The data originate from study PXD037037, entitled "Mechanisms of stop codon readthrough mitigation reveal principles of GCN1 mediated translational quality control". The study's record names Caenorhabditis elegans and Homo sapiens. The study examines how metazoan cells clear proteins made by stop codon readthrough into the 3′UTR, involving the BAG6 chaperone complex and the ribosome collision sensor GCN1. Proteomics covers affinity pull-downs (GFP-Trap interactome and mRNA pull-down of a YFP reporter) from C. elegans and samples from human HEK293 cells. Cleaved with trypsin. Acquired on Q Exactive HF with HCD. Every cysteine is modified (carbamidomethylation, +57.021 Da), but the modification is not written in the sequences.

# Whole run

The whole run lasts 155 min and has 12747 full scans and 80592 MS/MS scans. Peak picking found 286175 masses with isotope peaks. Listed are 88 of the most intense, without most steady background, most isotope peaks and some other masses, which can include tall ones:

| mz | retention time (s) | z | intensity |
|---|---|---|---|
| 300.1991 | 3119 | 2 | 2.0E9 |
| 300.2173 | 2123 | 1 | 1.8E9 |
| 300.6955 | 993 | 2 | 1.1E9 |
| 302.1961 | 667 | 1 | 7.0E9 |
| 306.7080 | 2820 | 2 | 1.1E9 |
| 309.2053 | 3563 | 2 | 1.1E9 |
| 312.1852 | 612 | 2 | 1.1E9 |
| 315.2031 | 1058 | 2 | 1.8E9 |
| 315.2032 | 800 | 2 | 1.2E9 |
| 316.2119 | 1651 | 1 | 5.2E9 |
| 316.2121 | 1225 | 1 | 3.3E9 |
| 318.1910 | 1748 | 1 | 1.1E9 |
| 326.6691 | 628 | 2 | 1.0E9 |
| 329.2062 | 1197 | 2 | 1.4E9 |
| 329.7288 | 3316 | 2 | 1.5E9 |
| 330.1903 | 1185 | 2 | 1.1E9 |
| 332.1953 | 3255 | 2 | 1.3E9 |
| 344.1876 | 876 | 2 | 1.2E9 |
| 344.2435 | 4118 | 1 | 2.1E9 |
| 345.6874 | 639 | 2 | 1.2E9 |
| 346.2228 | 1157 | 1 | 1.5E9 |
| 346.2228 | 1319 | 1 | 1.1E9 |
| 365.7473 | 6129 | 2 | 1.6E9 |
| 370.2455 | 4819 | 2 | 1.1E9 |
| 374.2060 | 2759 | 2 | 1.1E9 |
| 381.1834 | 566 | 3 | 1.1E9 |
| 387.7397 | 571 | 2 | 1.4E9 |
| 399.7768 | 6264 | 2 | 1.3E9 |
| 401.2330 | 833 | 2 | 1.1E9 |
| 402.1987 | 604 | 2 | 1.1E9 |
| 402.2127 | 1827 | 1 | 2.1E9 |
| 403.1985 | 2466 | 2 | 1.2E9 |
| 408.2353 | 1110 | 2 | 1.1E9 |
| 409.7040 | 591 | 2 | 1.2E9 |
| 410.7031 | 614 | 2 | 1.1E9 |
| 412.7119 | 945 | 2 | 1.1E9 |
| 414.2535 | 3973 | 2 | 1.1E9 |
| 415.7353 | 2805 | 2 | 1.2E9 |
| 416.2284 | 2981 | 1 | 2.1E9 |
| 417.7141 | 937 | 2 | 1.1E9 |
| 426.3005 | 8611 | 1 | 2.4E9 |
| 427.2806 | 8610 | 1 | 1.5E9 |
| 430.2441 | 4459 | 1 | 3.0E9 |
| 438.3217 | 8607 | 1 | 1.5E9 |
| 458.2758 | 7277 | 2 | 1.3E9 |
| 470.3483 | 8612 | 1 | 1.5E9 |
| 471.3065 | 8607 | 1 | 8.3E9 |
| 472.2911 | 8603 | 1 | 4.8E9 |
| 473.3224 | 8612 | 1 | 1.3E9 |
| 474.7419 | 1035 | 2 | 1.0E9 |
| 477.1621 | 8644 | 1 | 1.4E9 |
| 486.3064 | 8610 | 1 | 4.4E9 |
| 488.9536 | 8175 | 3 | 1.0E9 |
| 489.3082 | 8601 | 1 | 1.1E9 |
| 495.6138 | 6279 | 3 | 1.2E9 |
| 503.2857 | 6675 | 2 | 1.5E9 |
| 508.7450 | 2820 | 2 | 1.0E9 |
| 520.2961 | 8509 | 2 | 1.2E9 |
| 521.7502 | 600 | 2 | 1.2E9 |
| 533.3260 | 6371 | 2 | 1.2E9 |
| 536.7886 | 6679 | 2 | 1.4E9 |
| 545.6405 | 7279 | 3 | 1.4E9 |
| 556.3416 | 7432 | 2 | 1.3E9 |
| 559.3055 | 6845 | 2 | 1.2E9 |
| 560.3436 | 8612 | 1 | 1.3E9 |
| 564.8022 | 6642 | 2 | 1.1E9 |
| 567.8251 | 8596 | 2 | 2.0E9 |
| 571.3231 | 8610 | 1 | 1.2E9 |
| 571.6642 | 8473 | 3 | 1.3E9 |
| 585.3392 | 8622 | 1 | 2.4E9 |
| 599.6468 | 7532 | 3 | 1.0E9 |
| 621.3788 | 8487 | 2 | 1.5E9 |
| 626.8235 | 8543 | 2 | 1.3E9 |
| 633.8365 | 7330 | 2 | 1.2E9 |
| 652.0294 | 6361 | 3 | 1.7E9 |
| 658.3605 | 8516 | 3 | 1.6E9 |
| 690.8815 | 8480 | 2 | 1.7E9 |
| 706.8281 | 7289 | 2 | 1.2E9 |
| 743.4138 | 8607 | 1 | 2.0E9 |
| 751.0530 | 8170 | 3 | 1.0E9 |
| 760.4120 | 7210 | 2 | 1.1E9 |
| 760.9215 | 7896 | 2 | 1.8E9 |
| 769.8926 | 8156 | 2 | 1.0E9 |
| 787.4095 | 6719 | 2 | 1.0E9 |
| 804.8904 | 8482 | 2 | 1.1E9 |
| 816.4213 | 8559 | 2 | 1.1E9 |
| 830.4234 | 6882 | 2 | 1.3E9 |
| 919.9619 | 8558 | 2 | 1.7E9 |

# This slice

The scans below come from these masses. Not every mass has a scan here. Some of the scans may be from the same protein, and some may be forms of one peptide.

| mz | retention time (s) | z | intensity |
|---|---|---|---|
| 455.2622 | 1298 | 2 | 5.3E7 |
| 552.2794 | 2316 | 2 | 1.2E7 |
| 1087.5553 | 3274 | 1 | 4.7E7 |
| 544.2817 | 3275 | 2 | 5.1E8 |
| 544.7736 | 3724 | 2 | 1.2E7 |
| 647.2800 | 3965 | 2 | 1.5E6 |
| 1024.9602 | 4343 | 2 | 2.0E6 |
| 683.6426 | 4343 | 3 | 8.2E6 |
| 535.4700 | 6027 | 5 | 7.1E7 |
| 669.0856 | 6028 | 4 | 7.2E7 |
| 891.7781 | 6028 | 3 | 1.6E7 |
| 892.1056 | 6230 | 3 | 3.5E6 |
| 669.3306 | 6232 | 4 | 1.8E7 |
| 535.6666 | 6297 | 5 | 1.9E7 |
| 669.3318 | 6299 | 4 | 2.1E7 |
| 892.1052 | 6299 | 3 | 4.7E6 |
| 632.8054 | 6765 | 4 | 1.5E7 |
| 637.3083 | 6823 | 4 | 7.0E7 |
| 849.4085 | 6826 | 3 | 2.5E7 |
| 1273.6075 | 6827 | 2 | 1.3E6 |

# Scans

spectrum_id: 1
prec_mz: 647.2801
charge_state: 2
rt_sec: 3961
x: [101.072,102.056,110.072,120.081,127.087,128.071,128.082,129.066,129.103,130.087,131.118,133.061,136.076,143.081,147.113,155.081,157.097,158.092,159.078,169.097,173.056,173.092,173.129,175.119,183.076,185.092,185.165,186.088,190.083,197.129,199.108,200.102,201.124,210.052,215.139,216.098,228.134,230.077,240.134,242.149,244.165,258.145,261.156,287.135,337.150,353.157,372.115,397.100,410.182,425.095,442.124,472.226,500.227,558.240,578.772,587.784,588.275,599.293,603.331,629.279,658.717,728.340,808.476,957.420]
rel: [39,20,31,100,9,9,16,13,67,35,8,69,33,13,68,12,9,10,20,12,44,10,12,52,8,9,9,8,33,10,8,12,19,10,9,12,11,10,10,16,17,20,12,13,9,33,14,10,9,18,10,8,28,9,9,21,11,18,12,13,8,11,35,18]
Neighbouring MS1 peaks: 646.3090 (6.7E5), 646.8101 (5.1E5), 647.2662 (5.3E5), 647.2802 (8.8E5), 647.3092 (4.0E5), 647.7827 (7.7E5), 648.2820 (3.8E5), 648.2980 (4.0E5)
Top hit: TNHFVEGGDFGN (99%)
Labelled peaks: 102.056: imm. E, 110.072: imm. H, 120.081: imm. F, 133.061: y1, 173.056: y2-NH3, 190.083: y2, 216.098: b2, 230.077: internal GGD, 337.150: y3, 353.157: b3, 500.227: b4, 599.293: b5, 728.340: b6

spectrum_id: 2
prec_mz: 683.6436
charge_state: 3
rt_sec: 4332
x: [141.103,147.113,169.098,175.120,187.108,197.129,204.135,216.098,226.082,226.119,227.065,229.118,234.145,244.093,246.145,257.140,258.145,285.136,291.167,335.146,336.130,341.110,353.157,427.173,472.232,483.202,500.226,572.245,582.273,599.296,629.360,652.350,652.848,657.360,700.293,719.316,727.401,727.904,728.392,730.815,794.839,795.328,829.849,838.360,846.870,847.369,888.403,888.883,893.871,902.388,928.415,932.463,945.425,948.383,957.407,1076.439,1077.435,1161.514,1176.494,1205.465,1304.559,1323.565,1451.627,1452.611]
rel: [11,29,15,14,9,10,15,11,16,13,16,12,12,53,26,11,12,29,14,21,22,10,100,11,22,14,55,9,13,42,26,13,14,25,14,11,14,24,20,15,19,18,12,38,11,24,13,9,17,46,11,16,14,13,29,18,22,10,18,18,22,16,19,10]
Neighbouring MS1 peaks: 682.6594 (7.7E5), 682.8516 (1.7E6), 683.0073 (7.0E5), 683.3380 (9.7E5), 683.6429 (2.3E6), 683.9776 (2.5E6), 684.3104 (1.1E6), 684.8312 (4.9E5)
Against scan 1, this peptide measures about 755.36 Da heavier. Recurring here: that scan's b2, b3, b4 and b5.
Top hit: TNHFVEGGDFGNREDQIN (99%)
Labelled peaks: 216.098: b2, 229.118: y2-NH3, 244.093: internal DQ, 246.145: y2, 257.140: internal HF-CO, 285.136: internal HF, 335.146: b3-H2O, 336.130: b3-NH3, 353.157: b3, 472.232: a4, 483.202: b4-NH3, 500.226: b4, 572.245: b11-H2O²⁺, 582.273: b5-NH3, 599.296: b5, 829.849: b15-NH3²⁺, 838.360: b15²⁺, 893.871: b16-NH3²⁺, 902.388: b16²⁺, 928.415: y8-NH3, 957.407: b9, 1304.559: y12-NH3

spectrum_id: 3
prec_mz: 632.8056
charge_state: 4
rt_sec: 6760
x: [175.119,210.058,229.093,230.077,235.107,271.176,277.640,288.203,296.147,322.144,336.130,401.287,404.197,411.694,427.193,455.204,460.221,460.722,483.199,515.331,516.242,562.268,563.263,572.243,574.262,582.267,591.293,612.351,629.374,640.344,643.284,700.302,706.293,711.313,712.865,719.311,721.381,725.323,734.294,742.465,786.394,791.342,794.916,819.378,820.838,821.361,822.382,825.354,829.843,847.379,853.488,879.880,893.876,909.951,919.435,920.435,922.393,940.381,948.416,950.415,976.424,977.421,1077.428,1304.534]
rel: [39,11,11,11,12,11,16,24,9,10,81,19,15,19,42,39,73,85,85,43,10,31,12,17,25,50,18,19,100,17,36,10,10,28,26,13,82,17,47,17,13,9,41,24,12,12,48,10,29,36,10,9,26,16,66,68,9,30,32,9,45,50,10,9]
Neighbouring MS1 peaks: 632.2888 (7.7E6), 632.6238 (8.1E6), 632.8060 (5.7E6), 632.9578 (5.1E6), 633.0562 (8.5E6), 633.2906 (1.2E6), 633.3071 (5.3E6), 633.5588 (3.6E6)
Top hit: TN[Ammonia-loss]HFVEGGDFGNREDQINNLLR (70%)
Labelled peaks: 175.119: y1, 229.093: internal NN, 230.077: internal GGD, 271.176: y2-NH3, 288.203: y2, 336.130: b3, 401.287: y3, 455.204: a4, 483.199: b4, 515.331: y4, 582.267: b5, 612.351: y5-NH3, 629.374: y5, 711.313: b6, 712.865: y12-NH3²⁺, 721.381: y12²⁺, 742.465: y6, 786.394: y13-NH3²⁺, 794.916: y13²⁺, 820.838: b15-H2O²⁺, 825.354: b8, 829.843: b15²⁺, 853.488: y7-NH3, 893.876: b16²⁺, 940.381: b9, 950.415: b17²⁺

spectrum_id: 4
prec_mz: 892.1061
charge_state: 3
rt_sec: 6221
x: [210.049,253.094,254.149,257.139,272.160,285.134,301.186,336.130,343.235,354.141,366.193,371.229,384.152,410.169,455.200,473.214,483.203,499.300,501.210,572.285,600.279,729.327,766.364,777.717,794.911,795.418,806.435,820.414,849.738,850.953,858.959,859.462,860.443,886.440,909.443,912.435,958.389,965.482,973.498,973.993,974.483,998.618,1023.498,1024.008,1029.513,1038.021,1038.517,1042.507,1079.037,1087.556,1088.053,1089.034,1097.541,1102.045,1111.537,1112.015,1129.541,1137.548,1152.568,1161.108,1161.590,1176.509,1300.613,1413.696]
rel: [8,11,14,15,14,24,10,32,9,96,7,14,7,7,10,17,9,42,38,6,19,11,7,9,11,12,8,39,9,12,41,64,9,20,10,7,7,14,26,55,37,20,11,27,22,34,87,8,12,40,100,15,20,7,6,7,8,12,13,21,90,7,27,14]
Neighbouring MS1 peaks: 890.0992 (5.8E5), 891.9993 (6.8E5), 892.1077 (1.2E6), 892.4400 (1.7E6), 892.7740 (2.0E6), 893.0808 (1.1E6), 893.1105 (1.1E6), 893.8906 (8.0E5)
Top hit: TN[Deamidated]HFVEGGDFGNREDQINNLLRK (85%)
Labelled peaks: 336.130: b3-H2O, 354.141: b3, 473.214: a4, 483.203: b4-H2O, 501.210: b4, 572.285: a5, 600.279: b5, 729.327: b6, 858.959: y14²⁺, 859.462: y14²⁺ M+1, 886.440: prec-NH3³⁺, 958.389: b9, 973.498: y17²⁺, 973.993: y17²⁺ M+1, 998.618: y8, 1029.513: y18-NH3²⁺, 1038.021: y18²⁺, 1079.037: y19-NH3²⁺, 1087.556: y19²⁺, 1088.053: y19²⁺ M+1, 1152.568: y20-NH3²⁺, 1161.108: y20²⁺

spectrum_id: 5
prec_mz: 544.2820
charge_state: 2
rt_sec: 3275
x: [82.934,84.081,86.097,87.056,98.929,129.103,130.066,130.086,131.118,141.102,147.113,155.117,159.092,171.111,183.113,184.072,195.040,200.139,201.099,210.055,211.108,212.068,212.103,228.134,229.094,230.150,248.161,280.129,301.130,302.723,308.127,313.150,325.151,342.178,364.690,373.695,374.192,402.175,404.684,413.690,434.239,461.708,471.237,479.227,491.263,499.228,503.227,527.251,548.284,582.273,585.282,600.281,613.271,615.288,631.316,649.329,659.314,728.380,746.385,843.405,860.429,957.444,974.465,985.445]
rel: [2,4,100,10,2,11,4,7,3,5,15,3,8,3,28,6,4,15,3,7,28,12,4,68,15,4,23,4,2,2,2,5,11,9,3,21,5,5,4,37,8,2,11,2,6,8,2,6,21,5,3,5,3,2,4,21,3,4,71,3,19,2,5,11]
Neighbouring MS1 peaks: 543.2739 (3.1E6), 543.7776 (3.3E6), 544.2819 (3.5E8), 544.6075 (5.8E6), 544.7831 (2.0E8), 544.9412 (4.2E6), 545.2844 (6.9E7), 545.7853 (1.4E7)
Top hit: LNNPTGGWTK (99%)
Labelled peaks: 84.081: imm. K-NH3, 86.097: imm. L/I, 87.056: imm. N, 129.103: y1-H2O, 130.086: y1-NH3, 147.113: y1, 159.092: imm. W, 200.139: a2, 201.099: internal NN-CO, 211.108: b2-NH3, 212.103: internal NP, 228.134: b2, 229.094: internal NN, 230.150: y2-H2O, 248.161: y2, 301.130: internal GGW, 313.150: internal NPT, 325.151: b3-NH3, 342.178: b3, 364.690: y7-H2O²⁺, 373.695: y7²⁺, 402.175: internal TGGW, 434.239: y3, 479.227: y9-NH3²⁺, 491.263: y4, 499.228: internal PTGGW, 548.284: y5, 600.281: internal PTGGWT, 631.316: y6-H2O, 649.329: y6, 728.380: y7-H2O, 746.385: y7, 843.405: y8-NH3, 860.429: y8, 957.444: y9-NH3, 974.465: y9

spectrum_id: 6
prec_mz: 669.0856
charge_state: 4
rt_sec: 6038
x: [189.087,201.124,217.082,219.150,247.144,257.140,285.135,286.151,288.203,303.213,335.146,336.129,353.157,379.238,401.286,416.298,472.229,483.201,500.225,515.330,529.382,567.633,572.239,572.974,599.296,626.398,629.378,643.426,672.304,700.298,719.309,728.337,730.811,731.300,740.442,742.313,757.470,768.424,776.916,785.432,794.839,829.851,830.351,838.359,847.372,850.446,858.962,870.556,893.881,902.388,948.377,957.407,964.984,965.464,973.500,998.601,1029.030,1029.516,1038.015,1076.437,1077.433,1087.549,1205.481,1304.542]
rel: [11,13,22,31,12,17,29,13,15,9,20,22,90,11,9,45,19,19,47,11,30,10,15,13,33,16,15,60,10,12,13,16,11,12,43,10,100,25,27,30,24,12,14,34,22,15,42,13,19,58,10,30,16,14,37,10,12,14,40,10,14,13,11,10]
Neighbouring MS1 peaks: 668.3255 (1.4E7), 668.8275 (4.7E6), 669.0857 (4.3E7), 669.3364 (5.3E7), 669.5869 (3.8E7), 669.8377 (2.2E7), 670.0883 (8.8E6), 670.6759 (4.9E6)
Against scan 4, this peptide measures about 0.98 Da lighter. Recurring here: that scan's y14²⁺, y17²⁺, y18²⁺ and y19²⁺. Shifted by that mass: scan 4's b3 to 353.157, b4 to 500.225, b5 to 599.296, b6 to 728.337, b9 to 957.407.
Top hit: TNHFVEGGDFGNREDQINNLLRK (99%)
Labelled peaks: 219.150: internal FV-CO, 247.144: internal FV, 257.140: internal HF-CO, 285.135: internal HF, 286.151: internal RE, 303.213: y2, 335.146: b3-H2O, 336.129: b3-NH3, 353.157: b3, 379.238: y6²⁺, 416.298: y3, 472.229: a4, 483.201: b4-NH3, 500.225: b4, 529.382: y4, 572.974: y14³⁺, 599.296: b5, 626.398: y5-NH3, 643.426: y5, 728.337: b6, 740.442: y6-NH3, 757.470: y6, 776.916: y13-NH3²⁺, 785.432: y13²⁺, 829.851: b15-NH3²⁺, 830.351: b15-NH3²⁺ M+1, 838.359: b15²⁺, 850.446: y14-NH3²⁺, 858.962: y14²⁺, 870.556: y7, 893.881: b16-NH3²⁺, 902.388: b16²⁺, 957.407: b9, 964.984: y17-NH3²⁺, 973.500: y17²⁺, 1038.015: y18²⁺, 1087.549: y19²⁺

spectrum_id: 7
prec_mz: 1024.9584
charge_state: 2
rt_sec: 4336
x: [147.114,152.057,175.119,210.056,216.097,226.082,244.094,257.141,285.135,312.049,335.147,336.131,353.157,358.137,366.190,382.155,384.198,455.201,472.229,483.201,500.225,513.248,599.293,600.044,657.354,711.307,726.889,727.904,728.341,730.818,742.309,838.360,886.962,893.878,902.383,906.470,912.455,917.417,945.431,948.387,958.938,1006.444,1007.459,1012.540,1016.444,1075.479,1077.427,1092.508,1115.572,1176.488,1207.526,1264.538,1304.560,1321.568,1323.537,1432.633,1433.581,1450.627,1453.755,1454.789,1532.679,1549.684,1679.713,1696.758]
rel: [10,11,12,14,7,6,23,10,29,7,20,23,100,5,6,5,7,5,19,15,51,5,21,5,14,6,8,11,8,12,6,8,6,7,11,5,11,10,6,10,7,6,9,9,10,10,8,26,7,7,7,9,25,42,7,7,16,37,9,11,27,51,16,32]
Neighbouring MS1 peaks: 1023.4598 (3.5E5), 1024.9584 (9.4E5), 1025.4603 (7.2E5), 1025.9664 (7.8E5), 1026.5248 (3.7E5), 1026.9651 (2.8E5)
Same neutral mass as scan 2, at another charge and at about the same time. Shared peaks include scan 2's b2, b3, b4, b5, b15²⁺ and b16²⁺.
Top hit: TNHFVEGGDFGNREDQIN (98%)
Labelled peaks: 216.097: b2, 244.094: internal DQ, 257.141: internal HF-CO, 285.135: internal HF, 335.147: b3-H2O, 336.131: b3-NH3, 353.157: b3, 472.229: a4, 483.201: b4-NH3, 500.225: b4, 513.248: internal HFVE, 599.293: b5, 711.307: b6-NH3, 728.341: b6, 838.360: b15²⁺, 893.878: b16-NH3²⁺, 902.383: b16²⁺, 917.417: y16²⁺, 945.431: y8, 958.938: b17²⁺, 1016.444: prec-NH3²⁺, 1075.479: y9-NH3, 1092.508: y9, 1207.526: y10, 1264.538: y11, 1304.560: y12-NH3, 1321.568: y12, 1432.633: y13-H2O, 1433.581: y13-NH3, 1450.627: y13, 1532.679: y14-NH3, 1549.684: y14, 1679.713: y15-NH3, 1696.758: y15

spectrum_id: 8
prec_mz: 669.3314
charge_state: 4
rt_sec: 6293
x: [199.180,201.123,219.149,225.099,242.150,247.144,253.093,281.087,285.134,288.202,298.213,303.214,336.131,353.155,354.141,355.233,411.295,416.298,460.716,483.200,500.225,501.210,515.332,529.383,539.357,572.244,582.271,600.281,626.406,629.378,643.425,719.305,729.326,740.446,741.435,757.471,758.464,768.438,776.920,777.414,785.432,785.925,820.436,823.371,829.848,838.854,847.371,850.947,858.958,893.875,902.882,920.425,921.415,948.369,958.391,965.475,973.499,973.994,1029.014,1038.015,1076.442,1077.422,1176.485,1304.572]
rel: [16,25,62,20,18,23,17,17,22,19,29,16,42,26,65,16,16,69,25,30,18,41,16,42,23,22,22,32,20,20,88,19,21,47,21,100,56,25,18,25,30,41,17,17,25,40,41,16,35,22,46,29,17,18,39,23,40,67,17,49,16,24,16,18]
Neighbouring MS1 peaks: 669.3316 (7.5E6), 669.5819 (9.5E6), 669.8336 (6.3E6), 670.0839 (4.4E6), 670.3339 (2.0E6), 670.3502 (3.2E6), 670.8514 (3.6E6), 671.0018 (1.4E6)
Same neutral mass as scan 4, at another charge. The peaks in common include scan 4's b3, b4, b5, b6, b9, y14²⁺, y17²⁺ and y18²⁺.
Top hit: TN[Deamidated]HFVEGGDFGNREDQINNLLRK (95%)
Labelled peaks: 219.149: internal FV-CO, 225.099: internal N[Deamidated]H-CO, 242.150: internal QI, 247.144: internal FV, 253.093: internal N[Deamidated]H, 285.134: internal HF, 303.214: y2, 336.131: b3-H2O, 354.141: b3, 416.298: y3, 483.200: b4-H2O, 501.210: b4, 529.383: y4, 582.271: b5-H2O, 600.281: b5, 626.406: y5-NH3, 643.425: y5, 729.326: b6, 740.446: y6-NH3, 757.471: y6, 776.920: y13-NH3²⁺, 785.432: y13²⁺, 829.848: b15-H2O²⁺, 838.854: b15²⁺, 858.958: y14²⁺, 893.875: b16-H2O²⁺, 902.882: b16²⁺, 958.391: b9, 973.499: y17²⁺, 973.994: y17²⁺ M+1, 1029.014: y18-H2O²⁺, 1038.015: y18²⁺

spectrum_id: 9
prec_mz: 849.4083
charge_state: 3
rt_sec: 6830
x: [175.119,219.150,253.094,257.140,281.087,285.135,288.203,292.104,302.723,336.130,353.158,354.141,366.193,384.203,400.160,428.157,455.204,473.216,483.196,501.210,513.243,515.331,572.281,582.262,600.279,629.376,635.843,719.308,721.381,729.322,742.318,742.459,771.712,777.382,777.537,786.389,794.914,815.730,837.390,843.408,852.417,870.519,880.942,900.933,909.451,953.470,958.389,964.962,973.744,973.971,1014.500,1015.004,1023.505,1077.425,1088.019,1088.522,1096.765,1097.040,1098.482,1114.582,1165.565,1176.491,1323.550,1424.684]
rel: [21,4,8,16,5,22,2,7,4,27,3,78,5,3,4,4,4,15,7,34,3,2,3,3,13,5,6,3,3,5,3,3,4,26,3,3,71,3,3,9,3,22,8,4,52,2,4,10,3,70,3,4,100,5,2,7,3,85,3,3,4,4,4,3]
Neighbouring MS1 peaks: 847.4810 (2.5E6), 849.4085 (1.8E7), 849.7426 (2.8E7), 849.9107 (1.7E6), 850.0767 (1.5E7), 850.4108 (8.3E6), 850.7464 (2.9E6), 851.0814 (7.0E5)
Compared with scan 4, this peptide measures about 128.09 Da lighter. Recurring here: that scan's b3, b4, b5, b6 and b9. Shifted by that mass, divided by the ion's charge: that scan's y8 to 870.519 (y7 here), y14²⁺ to 794.914 (y13²⁺ here), y17²⁺ to 909.451 (y16²⁺ here), y18²⁺ to 973.971 (y17²⁺ here), y19²⁺ to 1023.505 (y18²⁺ here).
Top hit: TN[Deamidated]HFVEGGDFGNREDQINNLLR (95%)
Labelled peaks: 175.119: y1, 253.094: internal N[Deamidated]H, 257.140: internal HF-CO, 285.135: internal HF, 288.203: y2, 336.130: b3-H2O, 354.141: b3, 384.203: internal HFV, 400.160: internal N[Deamidated]HF, 473.216: a4, 483.196: b4-H2O, 501.210: b4, 513.243: internal HFVE, 515.331: y4, 572.281: a5, 582.262: b5-H2O, 600.279: b5, 629.376: y5, 635.843: y10²⁺, 721.381: y12²⁺, 729.322: b6, 742.459: y6, 777.382: y20³⁺, 794.914: y13²⁺, 815.730: y21³⁺, 843.408: prec-H2O³⁺, 870.519: y7, 880.942: y15²⁺, 900.933: y16-NH3²⁺, 909.451: y16²⁺, 958.389: b9, 964.962: y17-H2O²⁺, 973.971: y17²⁺, 1014.500: y18-H2O²⁺, 1015.004: y18-H2O²⁺ M+1, 1023.505: y18²⁺, 1088.522: y19-NH3²⁺, 1097.040: y19²⁺, 1114.582: y9, 1165.565: y20²⁺

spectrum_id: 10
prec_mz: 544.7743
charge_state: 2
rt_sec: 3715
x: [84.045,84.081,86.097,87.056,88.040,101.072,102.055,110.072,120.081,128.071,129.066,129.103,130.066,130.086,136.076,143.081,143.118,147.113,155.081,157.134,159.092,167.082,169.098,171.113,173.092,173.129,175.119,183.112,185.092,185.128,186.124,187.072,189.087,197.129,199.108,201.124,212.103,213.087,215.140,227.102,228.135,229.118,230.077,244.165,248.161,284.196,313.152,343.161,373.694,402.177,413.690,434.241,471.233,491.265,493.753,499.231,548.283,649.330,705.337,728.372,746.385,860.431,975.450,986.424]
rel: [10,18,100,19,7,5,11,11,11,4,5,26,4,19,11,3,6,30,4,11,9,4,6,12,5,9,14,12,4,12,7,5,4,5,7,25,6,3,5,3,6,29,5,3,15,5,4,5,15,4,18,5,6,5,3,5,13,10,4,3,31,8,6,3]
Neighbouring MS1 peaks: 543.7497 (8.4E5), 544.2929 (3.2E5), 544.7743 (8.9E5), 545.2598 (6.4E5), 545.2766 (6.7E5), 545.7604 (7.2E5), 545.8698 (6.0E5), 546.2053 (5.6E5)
Compared with scan 5, this peptide measures about 0.98 Da heavier. Recurring here: that scan's y2, y3, y4, y5, y6, y7, y7²⁺ and y8. Moved by the same mass: scan 5's b2 to 229.118, b3 to 343.161, y9 to 975.450.
Top hit: LN[Deamidated]NPTGGWTK (98%)
Labelled peaks: 84.081: imm. K-NH3, 86.097: imm. L/I, 87.056: imm. N, 129.103: y1-H2O, 130.086: y1-NH3, 147.113: y1, 159.092: imm. W, 171.113: internal PT-CO, 199.108: internal PT, 201.124: a2, 212.103: internal NP, 229.118: b2, 230.077: internal N[Deamidated]N, 248.161: y2, 313.152: internal NPT, 343.161: b3, 373.694: y7²⁺, 402.177: internal TGGW, 434.241: y3, 491.265: y4, 499.231: internal PTGGW, 548.283: y5, 649.330: y6, 728.372: y7-H2O, 746.385: y7, 860.431: y8, 975.450: y9

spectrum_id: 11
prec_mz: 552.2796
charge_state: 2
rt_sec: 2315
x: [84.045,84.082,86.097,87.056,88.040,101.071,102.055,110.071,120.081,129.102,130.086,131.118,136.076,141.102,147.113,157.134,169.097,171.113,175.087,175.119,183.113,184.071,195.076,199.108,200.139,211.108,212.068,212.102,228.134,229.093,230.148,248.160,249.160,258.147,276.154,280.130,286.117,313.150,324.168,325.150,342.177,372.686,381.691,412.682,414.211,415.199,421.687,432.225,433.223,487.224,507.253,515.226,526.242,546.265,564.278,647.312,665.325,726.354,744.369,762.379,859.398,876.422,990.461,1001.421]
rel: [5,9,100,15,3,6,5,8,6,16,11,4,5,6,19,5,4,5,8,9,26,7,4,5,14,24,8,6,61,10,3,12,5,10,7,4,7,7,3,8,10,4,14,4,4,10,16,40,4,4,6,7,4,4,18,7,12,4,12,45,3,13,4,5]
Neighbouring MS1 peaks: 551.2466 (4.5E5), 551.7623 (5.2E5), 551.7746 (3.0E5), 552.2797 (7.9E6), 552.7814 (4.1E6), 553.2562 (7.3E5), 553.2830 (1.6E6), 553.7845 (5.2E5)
Against scan 5, this peptide measures about 16.00 Da heavier. The peaks in common include that scan's b2, b3, y1 and y2. Shifted by that mass, divided by the ion's charge: scan 5's y4 to 507.253, y5 to 564.278, y6 to 665.325, y7 to 762.379, y7²⁺ to 381.691.
Top hit: LNNPTGGW[Oxidation]TK (75%)
Labelled peaks: 84.082: imm. K-NH3, 86.097: imm. L/I, 87.056: imm. N, 129.102: y1-H2O, 130.086: y1-NH3, 147.113: y1, 171.113: internal PT-CO, 199.108: internal PT, 200.139: a2, 211.108: b2-NH3, 212.102: internal NP, 228.134: b2, 229.093: internal NN, 230.148: y2-H2O, 248.160: y2, 313.150: internal NPT, 324.168: b3-H2O, 325.150: b3-NH3, 342.177: b3, 372.686: y7-H2O²⁺, 381.691: y7²⁺, 432.225: y3-H2O, 487.224: y9-NH3²⁺, 507.253: y4, 515.226: internal PTGGW[Oxidation], 546.265: y5-H2O, 564.278: y5, 647.312: y6-H2O, 665.325: y6, 744.369: y7-H2O, 762.379: y7, 859.398: y8-NH3, 876.422: y8, 990.461: y9

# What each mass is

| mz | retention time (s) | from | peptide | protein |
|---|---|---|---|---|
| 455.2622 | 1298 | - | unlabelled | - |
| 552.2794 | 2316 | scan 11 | LNNPTGGW[Oxidation]TK (uncertain) | rpl-7, if the peptide is right |
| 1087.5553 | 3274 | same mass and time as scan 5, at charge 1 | LNNPTGGWTK | rpl-7 |
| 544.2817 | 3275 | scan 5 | LNNPTGGWTK | rpl-7 |
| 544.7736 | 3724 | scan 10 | LN[Deamidated]NPTGGWTK | rpl-7 |
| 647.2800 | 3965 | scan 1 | TNHFVEGGDFGN | rpl-7 |
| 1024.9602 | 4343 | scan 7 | TNHFVEGGDFGNREDQIN | rpl-7 |
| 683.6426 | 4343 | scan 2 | TNHFVEGGDFGNREDQIN | rpl-7 |
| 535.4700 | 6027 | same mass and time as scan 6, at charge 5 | TNHFVEGGDFGNREDQINNLLRK | rpl-7 |
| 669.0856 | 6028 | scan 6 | TNHFVEGGDFGNREDQINNLLRK | rpl-7 |
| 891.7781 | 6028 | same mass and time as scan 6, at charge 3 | TNHFVEGGDFGNREDQINNLLRK | rpl-7 |
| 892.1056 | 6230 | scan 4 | TN[Deamidated]HFVEGGDFGNREDQINNLLRK | rpl-7 |
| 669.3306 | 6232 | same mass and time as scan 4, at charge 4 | TN[Deamidated]HFVEGGDFGNREDQINNLLRK | rpl-7 |
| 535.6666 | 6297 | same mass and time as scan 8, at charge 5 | TN[Deamidated]HFVEGGDFGNREDQINNLLRK | rpl-7 |
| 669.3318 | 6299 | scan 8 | TN[Deamidated]HFVEGGDFGNREDQINNLLRK | rpl-7 |
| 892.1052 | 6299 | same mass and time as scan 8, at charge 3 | TN[Deamidated]HFVEGGDFGNREDQINNLLRK | rpl-7 |
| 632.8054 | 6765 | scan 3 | TN[Ammonia-loss]HFVEGGDFGNREDQINNLLR (uncertain) | rpl-7, if the peptide is right |
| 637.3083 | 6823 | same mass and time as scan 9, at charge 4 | TN[Deamidated]HFVEGGDFGNREDQINNLLR | rpl-7 |
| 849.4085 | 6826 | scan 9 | TN[Deamidated]HFVEGGDFGNREDQINNLLR | rpl-7 |
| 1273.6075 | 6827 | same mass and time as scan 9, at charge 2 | TN[Deamidated]HFVEGGDFGNREDQINNLLR | rpl-7 |

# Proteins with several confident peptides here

- Scans 1, 2, 4, 5, 6, 7, 8, 9 and 10: 5 peptides of Large ribosomal subunit protein uL30 (rpl-7, O01802). These scans cover residues 209-218 and 220-242 of its 244 residues. Scans 3 and 11 may belong here too.